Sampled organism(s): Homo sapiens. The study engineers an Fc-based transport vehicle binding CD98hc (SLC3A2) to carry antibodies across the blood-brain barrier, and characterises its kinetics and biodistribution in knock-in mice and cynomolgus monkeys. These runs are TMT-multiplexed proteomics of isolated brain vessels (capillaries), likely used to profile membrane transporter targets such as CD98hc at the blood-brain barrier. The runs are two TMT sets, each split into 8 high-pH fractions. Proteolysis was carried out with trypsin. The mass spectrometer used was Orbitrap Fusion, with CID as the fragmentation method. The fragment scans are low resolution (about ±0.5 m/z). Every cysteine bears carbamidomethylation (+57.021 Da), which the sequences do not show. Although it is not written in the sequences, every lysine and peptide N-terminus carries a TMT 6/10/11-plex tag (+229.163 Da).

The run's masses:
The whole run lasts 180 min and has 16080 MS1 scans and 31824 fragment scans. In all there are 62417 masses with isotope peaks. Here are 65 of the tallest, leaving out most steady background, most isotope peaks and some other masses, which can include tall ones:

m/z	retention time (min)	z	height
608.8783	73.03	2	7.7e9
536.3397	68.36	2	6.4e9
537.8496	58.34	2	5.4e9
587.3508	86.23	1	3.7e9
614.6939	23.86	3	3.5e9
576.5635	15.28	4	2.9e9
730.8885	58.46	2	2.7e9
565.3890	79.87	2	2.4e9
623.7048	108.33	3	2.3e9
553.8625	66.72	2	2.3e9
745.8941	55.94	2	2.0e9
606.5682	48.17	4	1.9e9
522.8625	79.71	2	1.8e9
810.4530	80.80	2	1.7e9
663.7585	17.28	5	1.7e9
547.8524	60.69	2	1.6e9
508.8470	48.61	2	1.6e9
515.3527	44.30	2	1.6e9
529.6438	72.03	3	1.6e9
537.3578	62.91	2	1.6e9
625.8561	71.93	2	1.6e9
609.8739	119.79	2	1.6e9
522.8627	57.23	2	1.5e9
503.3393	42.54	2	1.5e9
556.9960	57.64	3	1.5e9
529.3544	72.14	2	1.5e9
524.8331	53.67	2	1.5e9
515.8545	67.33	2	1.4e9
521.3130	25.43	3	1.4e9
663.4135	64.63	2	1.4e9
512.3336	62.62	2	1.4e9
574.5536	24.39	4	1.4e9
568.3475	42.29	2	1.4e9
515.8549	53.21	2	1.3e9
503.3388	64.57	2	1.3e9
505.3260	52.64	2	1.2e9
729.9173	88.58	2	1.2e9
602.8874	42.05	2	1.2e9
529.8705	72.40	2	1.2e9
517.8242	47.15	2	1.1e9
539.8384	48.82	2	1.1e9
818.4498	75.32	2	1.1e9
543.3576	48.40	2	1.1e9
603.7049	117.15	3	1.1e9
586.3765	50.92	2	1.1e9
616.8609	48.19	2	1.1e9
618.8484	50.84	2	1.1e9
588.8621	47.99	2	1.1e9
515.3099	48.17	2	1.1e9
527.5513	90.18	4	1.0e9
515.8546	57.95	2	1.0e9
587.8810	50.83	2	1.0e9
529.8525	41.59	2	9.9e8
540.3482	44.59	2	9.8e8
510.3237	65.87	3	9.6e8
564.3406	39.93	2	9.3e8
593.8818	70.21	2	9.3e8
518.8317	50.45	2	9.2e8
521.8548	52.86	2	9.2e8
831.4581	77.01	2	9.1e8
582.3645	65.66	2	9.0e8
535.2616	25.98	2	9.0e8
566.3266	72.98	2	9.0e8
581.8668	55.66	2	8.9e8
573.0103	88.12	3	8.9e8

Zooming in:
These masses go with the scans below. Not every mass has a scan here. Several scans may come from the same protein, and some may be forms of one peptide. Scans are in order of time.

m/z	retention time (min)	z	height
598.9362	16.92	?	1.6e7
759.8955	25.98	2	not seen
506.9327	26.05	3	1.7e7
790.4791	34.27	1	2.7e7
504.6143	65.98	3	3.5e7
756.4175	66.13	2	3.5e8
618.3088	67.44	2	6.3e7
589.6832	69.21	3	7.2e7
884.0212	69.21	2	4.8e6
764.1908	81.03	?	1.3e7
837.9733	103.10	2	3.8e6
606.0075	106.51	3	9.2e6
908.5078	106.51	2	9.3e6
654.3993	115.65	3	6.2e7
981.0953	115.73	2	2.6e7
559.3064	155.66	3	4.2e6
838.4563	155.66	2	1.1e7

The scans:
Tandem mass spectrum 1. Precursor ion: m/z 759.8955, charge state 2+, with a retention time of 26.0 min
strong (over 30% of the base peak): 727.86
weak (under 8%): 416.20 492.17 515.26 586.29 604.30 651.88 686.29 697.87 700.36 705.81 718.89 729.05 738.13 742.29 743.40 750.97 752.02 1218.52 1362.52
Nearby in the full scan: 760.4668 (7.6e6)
Peptide: AM[Oxidation]TFHGHGFLR (very likely, 90%)
Source protein: Laminin subunit alpha-5 (LAMA5, O15230)
Marked peaks: parent-H2O²⁺ (750.97), y(4) (492.17)

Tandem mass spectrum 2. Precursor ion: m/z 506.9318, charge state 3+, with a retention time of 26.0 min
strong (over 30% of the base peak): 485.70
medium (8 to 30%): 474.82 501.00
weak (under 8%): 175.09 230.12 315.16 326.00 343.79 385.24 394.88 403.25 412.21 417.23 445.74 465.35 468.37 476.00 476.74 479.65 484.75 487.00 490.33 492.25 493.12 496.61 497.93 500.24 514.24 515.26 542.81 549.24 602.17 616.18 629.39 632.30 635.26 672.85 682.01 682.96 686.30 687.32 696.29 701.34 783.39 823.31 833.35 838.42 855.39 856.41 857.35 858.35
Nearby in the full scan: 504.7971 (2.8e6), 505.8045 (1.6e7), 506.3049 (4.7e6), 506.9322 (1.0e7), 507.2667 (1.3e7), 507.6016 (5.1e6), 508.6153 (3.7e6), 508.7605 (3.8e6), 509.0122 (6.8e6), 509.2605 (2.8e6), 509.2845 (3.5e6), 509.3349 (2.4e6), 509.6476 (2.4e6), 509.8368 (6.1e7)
Peptide: AM[Oxidation]TFHGHGFLR (near certain, 99%)
Source protein: Laminin subunit alpha-5 (LAMA5, O15230)
Marked peaks: y(8)²⁺ (485.70), parent-H2O³⁺ (501.00), y(6) (686.30), y(4) (492.25), y(6)²⁺ (343.79), y(7)²⁺ (412.21), y(5) (629.39), b(4) (696.29), b(6)²⁺ (445.74), b(10)²⁺ (672.85), y(1) (175.09), b(9)²⁺ (616.18), y(5)²⁺ (315.16), y(6) isotope (687.32), y(4) isotope (493.12)

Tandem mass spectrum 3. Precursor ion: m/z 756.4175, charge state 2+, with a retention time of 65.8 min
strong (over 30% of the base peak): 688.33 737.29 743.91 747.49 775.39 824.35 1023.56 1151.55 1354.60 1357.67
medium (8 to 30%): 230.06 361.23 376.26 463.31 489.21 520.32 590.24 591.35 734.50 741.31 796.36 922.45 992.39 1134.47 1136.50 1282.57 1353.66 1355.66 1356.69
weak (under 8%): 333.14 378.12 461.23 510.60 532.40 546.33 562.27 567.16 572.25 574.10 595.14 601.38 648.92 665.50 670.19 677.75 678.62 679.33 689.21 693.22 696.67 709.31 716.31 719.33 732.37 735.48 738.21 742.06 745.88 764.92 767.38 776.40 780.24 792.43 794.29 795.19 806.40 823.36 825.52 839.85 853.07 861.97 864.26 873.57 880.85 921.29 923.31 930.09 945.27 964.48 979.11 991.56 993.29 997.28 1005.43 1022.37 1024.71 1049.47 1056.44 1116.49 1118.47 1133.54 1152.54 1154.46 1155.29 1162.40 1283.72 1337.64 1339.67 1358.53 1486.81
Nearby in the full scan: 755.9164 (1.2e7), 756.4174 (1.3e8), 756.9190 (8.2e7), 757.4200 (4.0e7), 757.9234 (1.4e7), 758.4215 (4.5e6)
Peptide: MQTFSPAGSK (near certain, 99%)
Source protein: Laminin subunit alpha-5 (LAMA5, O15230)
Marked peaks: y(5) (688.33), b(5) (824.35), y(6) (775.39), parent-H2O²⁺ (747.49), b(4) (737.29), y(9) (1151.55), y(8) (1023.56), y(3) (520.32), y(7) (922.45), b(1) (361.23), b(2) (489.21), b(3) (590.24), y(9)-NH3 (1134.47), b(9) (1136.50), b(7) (992.39), y(1) (376.26), y(2) (463.31), a(5) (796.36), y(4) (591.35), a(4) (709.31), y(5) isotope (689.21), b(5)-H2O (806.40), a(3) (562.27), a(1) (333.14), a(2) (461.23), y(9)-H2O (1133.54), b(4)-H2O (719.33), b(8) (1049.47), y(8) isotope (1024.71), y(6) isotope (776.40), b(4) isotope (738.21), b(3)-H2O (572.25), b(9)-H2O (1118.47), y(9) isotope (1152.54), b(5) isotope (825.52), y(8)-H2O (1005.43), b(6) (921.29), b(7) isotope (993.29), y(7) isotope (923.31)

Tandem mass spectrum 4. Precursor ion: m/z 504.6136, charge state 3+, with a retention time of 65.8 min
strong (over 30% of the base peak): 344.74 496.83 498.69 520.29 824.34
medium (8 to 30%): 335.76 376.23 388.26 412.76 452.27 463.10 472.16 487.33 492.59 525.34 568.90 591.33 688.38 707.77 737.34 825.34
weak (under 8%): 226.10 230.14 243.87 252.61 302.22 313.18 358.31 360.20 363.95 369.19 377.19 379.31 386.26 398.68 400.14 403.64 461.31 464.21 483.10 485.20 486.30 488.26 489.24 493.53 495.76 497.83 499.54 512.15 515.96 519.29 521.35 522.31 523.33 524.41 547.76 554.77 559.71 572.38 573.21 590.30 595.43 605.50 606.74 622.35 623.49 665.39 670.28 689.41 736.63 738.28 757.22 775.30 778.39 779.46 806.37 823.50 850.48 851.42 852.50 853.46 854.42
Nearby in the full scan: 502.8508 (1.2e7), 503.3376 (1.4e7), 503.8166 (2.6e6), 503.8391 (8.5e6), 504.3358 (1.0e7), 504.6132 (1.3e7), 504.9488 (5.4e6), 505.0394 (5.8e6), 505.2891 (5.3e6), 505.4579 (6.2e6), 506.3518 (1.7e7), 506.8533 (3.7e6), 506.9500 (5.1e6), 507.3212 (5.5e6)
The same neutral mass as scan 3, in a different charge state and at about the same time. The peaks in common include that scan's b(2), b(3), b(4), b(5), y(1), y(3), y(4) and y(5).
Peptide: MQTFSPAGSK (near certain, 99%)
Source protein: Laminin subunit alpha-5 (LAMA5, O15230)
Marked peaks: parent-H2O³⁺ (498.69), y(5)²⁺ (344.74), b(5) (824.34), b(7)²⁺ (496.83), y(3) (520.29), b(8)²⁺ (525.34), y(5)-H2O²⁺ (335.76), b(9)²⁺ (568.90), b(4) (737.34), y(6)²⁺ (388.26), y(5) (688.38), b(5)²⁺ (412.76), b(5) isotope (825.34), y(1) (376.23), b(2)-NH3 (472.16), b(6)-H2O²⁺ (452.27), y(4) (591.33), y(3) isotope (521.35), b(5)-H2O (806.37), b(4) isotope (738.28), b(3) (590.30), b(2) (489.24), b(5)-H2O²⁺ (403.64), y(1) isotope (377.19), y(5) isotope (689.41)

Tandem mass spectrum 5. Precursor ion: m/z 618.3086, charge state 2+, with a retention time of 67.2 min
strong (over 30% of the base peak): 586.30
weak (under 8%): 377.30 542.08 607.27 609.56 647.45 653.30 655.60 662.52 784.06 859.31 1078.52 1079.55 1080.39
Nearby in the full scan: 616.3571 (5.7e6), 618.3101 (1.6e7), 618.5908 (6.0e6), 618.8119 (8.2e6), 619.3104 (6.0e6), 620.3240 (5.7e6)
Peptide: FVMYM[Oxidation]GSR (likely, 80%); else FVM[Oxidation]YMGSR (long shot, 5%)
Same sequence; the site is what is uncertain.
Source protein: Laminin subunit alpha-5 (LAMA5, O15230)
Marked peaks for the first candidate: no ion series assigned

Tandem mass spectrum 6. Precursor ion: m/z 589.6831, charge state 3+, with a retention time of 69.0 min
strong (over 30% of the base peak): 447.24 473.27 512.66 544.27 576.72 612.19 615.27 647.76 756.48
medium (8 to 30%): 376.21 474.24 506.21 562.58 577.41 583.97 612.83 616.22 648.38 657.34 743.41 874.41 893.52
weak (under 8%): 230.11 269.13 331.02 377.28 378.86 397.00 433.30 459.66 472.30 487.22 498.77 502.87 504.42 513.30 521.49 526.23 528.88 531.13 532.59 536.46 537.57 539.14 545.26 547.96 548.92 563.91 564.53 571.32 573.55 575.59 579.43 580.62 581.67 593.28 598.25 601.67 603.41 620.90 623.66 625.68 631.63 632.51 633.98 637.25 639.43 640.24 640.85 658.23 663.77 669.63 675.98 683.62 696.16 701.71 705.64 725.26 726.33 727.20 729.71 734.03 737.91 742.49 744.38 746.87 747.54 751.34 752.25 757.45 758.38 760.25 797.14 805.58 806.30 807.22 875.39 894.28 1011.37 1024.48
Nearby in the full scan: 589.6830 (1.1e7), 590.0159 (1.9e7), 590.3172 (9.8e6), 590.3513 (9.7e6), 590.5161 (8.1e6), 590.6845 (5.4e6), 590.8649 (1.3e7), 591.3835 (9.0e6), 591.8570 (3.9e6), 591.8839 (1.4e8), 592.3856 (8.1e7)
Peptide: AVSGIVHMQAAPK (near certain, 99%)
Source protein: 11-beta-hydroxysteroid dehydrogenase 1 (HSD11B1, P28845)
Marked peaks: y(2) (473.27), b(11)²⁺ (647.76), b(7)²⁺ (447.24), b(10)²⁺ or y(9)²⁺ (612.19), b(9)²⁺ (576.72), y(3) or b(4) (544.27), y(4) (615.27), b(6) (756.48), b(8)²⁺ (512.66), y(5) (743.41), parent-H2O³⁺ (583.97), y(6) (874.41), y(7)²⁺ (506.21), b(5) (657.34), y(1) (376.21), y(4) isotope (616.22), y(2) isotope (474.24), b(7) (893.52), y(5) isotope (744.38), b(6) isotope (757.45), b(8) (1024.48), y(6) isotope (875.39), b(5) isotope (658.23), y(1) isotope (377.28), b(3) (487.22)

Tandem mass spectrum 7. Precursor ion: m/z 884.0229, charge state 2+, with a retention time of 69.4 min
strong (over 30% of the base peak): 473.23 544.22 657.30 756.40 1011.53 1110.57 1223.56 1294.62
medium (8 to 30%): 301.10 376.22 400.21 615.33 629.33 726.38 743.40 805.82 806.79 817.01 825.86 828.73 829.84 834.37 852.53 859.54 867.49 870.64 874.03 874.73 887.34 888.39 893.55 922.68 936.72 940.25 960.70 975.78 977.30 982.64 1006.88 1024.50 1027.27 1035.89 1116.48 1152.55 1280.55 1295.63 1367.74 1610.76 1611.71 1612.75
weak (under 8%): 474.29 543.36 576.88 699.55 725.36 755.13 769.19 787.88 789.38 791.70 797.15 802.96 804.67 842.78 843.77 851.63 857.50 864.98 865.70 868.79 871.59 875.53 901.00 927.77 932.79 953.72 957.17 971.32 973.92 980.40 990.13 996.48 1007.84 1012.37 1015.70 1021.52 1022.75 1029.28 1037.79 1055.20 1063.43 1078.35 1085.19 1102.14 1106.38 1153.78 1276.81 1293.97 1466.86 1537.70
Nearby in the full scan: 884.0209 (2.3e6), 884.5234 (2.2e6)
Same neutral mass as scan 6, in a different charge state and at about the same time. Shared peaks include scan 6's b(5), b(6), b(7), b(8), y(1), y(2), y(4) and y(5).
Peptide: AVSGIVHMQAAPK (near certain, 99%)
Source protein: 11-beta-hydroxysteroid dehydrogenase 1 (HSD11B1, P28845)
Marked peaks: y(2) (473.23), b(11) (1294.62), y(7) (1011.53), y(9) or b(10) (1223.56), b(6) (756.40), b(5) (657.30), b(4) or y(3) (544.22), y(8) (1110.57), y(11) (1367.74), b(9) (1152.55), b(7) (893.55), b(8) (1024.50), y(4) (615.33), b(11) isotope (1295.63), y(5)-NH3 (726.38), b(1) (301.10), y(5) (743.40), y(1) (376.22), y(10) (1280.55), b(2) (400.21), a(5) (629.33), y(12) (1466.86), a(8) (996.48), y(2) isotope (474.29), y(7) isotope (1012.37)

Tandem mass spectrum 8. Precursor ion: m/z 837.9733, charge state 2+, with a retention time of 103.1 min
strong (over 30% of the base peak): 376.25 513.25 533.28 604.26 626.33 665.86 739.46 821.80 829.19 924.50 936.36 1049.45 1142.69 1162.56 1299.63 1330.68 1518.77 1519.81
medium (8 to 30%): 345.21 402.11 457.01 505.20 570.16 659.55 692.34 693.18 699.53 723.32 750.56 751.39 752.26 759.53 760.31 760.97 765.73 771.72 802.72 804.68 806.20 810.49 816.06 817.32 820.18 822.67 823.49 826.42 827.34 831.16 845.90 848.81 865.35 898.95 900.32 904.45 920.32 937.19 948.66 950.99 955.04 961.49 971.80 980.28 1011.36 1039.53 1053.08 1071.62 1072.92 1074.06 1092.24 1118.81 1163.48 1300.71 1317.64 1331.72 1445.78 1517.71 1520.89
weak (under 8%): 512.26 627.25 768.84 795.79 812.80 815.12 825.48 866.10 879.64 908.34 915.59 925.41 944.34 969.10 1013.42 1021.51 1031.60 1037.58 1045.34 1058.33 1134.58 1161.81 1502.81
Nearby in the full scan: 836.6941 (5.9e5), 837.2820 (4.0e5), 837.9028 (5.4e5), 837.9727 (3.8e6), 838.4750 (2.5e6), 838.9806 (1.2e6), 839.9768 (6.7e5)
Peptide: DGMAFNALIHK (near certain, 99%)
Source protein: Spectrin beta chain, non-erythrocytic 1 (SPTBN1, Q01082)
Marked peaks: b(9) (1162.56), y(2) (513.25), b(8) (1049.45), parent-H2O²⁺ (829.19), y(3) (626.33), y(1) (376.25), y(10) (1330.68), b(10) (1299.63), b(4) (604.26), b(7) (936.36), y(4) (739.46), y(8) (1142.69), y(10)²⁺ (665.86), y(6) (924.50), b(3) (533.28), b(1) (345.21), y(7) (1071.62), b(5) (751.39), b(6) (865.35), b(9) isotope (1163.48), a(5) (723.32), y(5) (810.49), b(2) (402.11), y(10) isotope (1331.72), b(7) isotope (937.19), b(10) isotope (1300.71), b(5) isotope (752.26), a(3) (505.20), b(8)-H2O (1031.60), a(9) (1134.58), a(8) (1021.51), y(3) isotope (627.25), a(7) (908.34), y(6) isotope (925.41)

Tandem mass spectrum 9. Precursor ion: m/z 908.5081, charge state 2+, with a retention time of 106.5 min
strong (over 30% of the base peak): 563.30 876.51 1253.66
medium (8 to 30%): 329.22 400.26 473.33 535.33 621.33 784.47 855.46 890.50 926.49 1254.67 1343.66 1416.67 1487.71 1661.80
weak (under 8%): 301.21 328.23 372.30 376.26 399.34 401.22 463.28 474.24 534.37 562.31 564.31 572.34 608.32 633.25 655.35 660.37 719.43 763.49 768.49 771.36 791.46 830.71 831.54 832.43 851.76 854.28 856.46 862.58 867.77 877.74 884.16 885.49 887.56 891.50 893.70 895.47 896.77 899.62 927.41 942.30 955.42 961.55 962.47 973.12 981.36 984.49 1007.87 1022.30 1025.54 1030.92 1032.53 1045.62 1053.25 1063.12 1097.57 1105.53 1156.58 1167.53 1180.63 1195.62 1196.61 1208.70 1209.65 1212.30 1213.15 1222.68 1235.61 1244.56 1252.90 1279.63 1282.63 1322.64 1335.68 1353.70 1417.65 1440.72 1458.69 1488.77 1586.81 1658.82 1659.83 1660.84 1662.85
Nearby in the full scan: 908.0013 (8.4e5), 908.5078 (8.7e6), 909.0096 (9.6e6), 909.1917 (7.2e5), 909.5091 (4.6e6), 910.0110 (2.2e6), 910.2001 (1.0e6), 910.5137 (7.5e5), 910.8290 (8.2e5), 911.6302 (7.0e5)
Peptide: VAYPMVAAYSASK (near certain, 99%)
Source protein: 11-beta-hydroxysteroid dehydrogenase 1 (HSD11B1, P28845)
Marked peaks: y(10) (1253.66), b(3) (563.30), b(2) (400.26), y(12) (1487.71), y(11) (1416.67), y(7) (926.49), b(6) (890.50), b(1) (329.22), y(10) isotope (1254.67), y(6) (855.46), y(4) (621.33), a(3) (535.33), y(5) (784.47), b(7) (961.55), b(9) (1195.62), b(5) (791.46), b(8) (1032.53), parent-H2O²⁺ (899.62), y(2) (463.28), y(8) (1025.54), a(1) (301.21), y(3) (534.37), y(1) (376.26), y(9) (1156.58), b(11)-H2O (1335.68), y(12) isotope (1488.77), b(10) (1282.63), a(6) (862.58), y(11) isotope (1417.65), b(12) (1440.72), a(2) (372.30), b(3) isotope (564.31), y(7) isotope (927.41), b(11) (1353.70), b(2) isotope (401.22), b(6) isotope (891.50), b(9) isotope (1196.61), y(6) isotope (856.46), b(7) isotope (962.47)

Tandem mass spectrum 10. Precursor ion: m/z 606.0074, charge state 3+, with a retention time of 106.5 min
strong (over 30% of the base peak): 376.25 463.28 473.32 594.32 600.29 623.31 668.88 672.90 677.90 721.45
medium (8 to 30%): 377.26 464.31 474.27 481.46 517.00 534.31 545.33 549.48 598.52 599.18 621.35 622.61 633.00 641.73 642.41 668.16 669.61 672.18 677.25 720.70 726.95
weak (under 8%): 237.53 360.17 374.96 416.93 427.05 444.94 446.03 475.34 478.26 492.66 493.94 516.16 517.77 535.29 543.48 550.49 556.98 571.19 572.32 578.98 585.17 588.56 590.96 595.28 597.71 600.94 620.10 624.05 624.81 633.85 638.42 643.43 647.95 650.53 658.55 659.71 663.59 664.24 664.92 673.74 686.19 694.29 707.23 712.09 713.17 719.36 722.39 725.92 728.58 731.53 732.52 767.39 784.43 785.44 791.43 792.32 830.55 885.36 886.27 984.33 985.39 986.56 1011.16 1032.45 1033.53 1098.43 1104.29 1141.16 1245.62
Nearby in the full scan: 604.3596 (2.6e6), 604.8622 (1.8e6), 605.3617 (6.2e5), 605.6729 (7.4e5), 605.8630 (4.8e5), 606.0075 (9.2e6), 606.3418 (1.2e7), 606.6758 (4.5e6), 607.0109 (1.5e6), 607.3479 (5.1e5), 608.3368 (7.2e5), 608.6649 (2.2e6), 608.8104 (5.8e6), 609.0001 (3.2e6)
Same neutral mass as scan 9, at another charge and at about the same time. Recurring here: that scan's b(5), b(8), y(1), y(2), y(3), y(4) and y(5).
Peptide: VAYPMVAAYSASK (near certain, 99%)
Source protein: 11-beta-hydroxysteroid dehydrogenase 1 (HSD11B1, P28845)
Marked peaks: parent-H2O³⁺ (600.29), y(2) (463.28), y(1) (376.25), b(8)²⁺ (517.00), b(12)²⁺ (720.70), b(9)²⁺ (598.52), b(3)-H2O (545.33), y(4) (621.35), b(7)²⁺ (481.46), y(2) isotope (464.31), b(10)-H2O²⁺ (633.00), b(10)²⁺ (641.73), b(11)²⁺ (677.25), y(3) (534.31), y(1) isotope (377.26), y(5) (784.43), y(9)²⁺ (578.98), y(5) isotope (785.44), b(5) (791.43), b(8) (1032.45), b(5) isotope (792.32)

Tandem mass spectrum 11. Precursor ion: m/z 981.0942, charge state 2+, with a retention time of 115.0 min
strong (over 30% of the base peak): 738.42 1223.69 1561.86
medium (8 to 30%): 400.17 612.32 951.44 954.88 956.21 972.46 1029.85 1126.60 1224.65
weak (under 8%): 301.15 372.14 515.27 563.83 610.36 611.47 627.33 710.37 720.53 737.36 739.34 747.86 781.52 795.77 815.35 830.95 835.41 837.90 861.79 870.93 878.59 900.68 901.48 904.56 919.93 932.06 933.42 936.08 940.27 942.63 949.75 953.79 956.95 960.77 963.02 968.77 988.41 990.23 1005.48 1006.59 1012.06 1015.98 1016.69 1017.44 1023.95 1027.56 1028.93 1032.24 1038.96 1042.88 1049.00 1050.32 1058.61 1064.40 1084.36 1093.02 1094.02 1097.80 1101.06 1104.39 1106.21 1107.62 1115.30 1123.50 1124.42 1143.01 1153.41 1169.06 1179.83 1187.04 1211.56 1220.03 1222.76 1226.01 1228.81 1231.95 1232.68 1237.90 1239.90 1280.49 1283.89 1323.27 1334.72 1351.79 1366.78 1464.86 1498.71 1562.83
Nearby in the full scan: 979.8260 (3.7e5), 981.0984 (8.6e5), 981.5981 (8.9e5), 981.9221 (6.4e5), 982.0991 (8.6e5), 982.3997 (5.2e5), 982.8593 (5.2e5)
Peptide: AVPLQPPPPLTSASK (near certain, 99%)
Source protein: Laminin subunit alpha-5 (LAMA5, O15230)
Marked peaks: y(10) (1223.69), b(5) (738.42), y(13) (1561.86), b(2) (400.17), y(10) isotope (1224.65), y(9) or b(9) (1126.60), y(10)²⁺ (612.32), b(4) (610.36), b(5) isotope (739.34), b(1) (301.15), a(5) (710.37), y(13) isotope (1562.83), y(11) (1351.79), y(14)²⁺ (830.95), y(9)²⁺ (563.83), y(8)²⁺ (515.27), y(11)-NH3 (1334.72), b(10)-NH3 (1222.76), y(13)²⁺ (781.52), a(2) (372.14), b(4) isotope (611.47)

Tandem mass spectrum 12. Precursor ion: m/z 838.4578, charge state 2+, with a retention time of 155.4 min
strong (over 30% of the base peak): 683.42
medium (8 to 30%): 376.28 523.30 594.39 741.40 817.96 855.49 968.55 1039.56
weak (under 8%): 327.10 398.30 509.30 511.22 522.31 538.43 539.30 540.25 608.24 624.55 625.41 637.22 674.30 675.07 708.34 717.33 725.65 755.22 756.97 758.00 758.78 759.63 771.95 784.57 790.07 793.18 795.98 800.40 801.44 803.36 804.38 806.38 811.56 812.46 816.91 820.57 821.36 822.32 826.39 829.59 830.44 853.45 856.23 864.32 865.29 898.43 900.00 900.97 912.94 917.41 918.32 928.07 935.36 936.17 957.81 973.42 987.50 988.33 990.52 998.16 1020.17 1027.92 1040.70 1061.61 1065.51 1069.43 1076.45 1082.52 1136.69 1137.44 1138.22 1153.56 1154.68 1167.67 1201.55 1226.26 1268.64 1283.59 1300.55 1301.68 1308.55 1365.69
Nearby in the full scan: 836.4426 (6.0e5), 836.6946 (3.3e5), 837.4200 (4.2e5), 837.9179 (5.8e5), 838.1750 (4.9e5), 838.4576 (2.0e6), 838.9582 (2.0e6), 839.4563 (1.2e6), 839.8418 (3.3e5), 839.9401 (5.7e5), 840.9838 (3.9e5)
Peptide: YERCLMAFK (near certain, 99%)
Source protein: F-box and WD repeat domain containing protein 10B (FBXW10B, O95170) (or a close relative)
Marked peaks: y(2) (523.30), y(3) (594.39), y(1) (376.28), b(7) (1153.56), b(8) (1300.55), parent-H2O²⁺ (829.59), b(4)-NH3 (821.36), y(4)-NH3 (708.34), b(6) (1082.52), b(6)-NH3 (1065.51), b(4)-NH3 isotope (822.32), b(8) isotope (1301.68)

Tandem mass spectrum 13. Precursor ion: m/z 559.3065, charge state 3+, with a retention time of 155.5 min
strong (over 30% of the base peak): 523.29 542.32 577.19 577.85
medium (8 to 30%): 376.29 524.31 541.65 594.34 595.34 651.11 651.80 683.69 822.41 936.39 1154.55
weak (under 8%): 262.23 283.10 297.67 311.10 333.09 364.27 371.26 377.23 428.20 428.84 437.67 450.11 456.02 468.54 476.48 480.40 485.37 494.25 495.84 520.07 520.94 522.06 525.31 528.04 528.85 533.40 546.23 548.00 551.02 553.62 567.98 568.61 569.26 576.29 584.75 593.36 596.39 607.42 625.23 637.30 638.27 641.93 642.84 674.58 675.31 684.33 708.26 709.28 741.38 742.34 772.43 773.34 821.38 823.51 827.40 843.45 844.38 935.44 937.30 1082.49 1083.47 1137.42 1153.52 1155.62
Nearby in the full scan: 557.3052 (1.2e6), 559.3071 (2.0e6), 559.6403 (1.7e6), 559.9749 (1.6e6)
Same neutral mass as scan 12, in a different charge state and at about the same time. Shared peaks include scan 12's b(6), b(7), y(1), y(2) and y(3).
Peptide: YERCLMAFK (very likely, 95%)
Source protein: F-box and WD repeat domain containing protein 10B (FBXW10B, O95170) (or a close relative)
Marked peaks: y(7)²⁺ (577.85), y(2) (523.29), b(7)²⁺ (577.19), b(8)²⁺ (651.11), y(3) (594.34), y(1) (376.29), b(6)²⁺ (541.65), y(3) isotope (595.34), y(7) (1154.55), a(2) (494.25), y(1) isotope (377.23), b(6) (1082.49), b(7) (1153.52), y(7) isotope (1155.62), y(3)-H2O (576.29)

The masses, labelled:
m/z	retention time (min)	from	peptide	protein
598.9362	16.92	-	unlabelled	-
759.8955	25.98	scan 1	AM[Oxidation]TFHGHGFLR	LAMA5
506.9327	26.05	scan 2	AM[Oxidation]TFHGHGFLR	LAMA5
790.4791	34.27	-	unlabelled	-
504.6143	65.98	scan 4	MQTFSPAGSK	LAMA5
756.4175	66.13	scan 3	MQTFSPAGSK	LAMA5
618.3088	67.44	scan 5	FVMYM[Oxidation]GSR (site uncertain)	LAMA5
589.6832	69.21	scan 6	AVSGIVHMQAAPK	HSD11B1
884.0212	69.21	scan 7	AVSGIVHMQAAPK	HSD11B1
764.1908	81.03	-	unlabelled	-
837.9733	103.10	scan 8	DGMAFNALIHK	SPTBN1
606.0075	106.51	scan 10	VAYPMVAAYSASK	HSD11B1
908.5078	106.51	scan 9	VAYPMVAAYSASK	HSD11B1
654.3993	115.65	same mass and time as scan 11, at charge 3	AVPLQPPPPLTSASK	LAMA5
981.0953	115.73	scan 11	AVPLQPPPPLTSASK	LAMA5
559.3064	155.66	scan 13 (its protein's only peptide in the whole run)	YERCLMAFK	FBXW10B (or a close relative) (rests on one peptide)
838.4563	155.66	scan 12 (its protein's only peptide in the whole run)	YERCLMAFK	FBXW10B (or a close relative) (rests on one peptide)

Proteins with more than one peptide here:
- Scans 1, 2, 3, 4, 5 and 11: 4 peptides of Laminin subunit alpha-5 (LAMA5, O15230). These scans cover residues 2472-2481, 2781-2788, 3011-3025 and 3124-3134 of its 3695 residues.
- Scans 6, 7, 9 and 10: 2 peptides of 11-beta-hydroxysteroid dehydrogenase 1 (HSD11B1, P28845). These scans cover residues 175-187 and 226-238 of its 292 residues.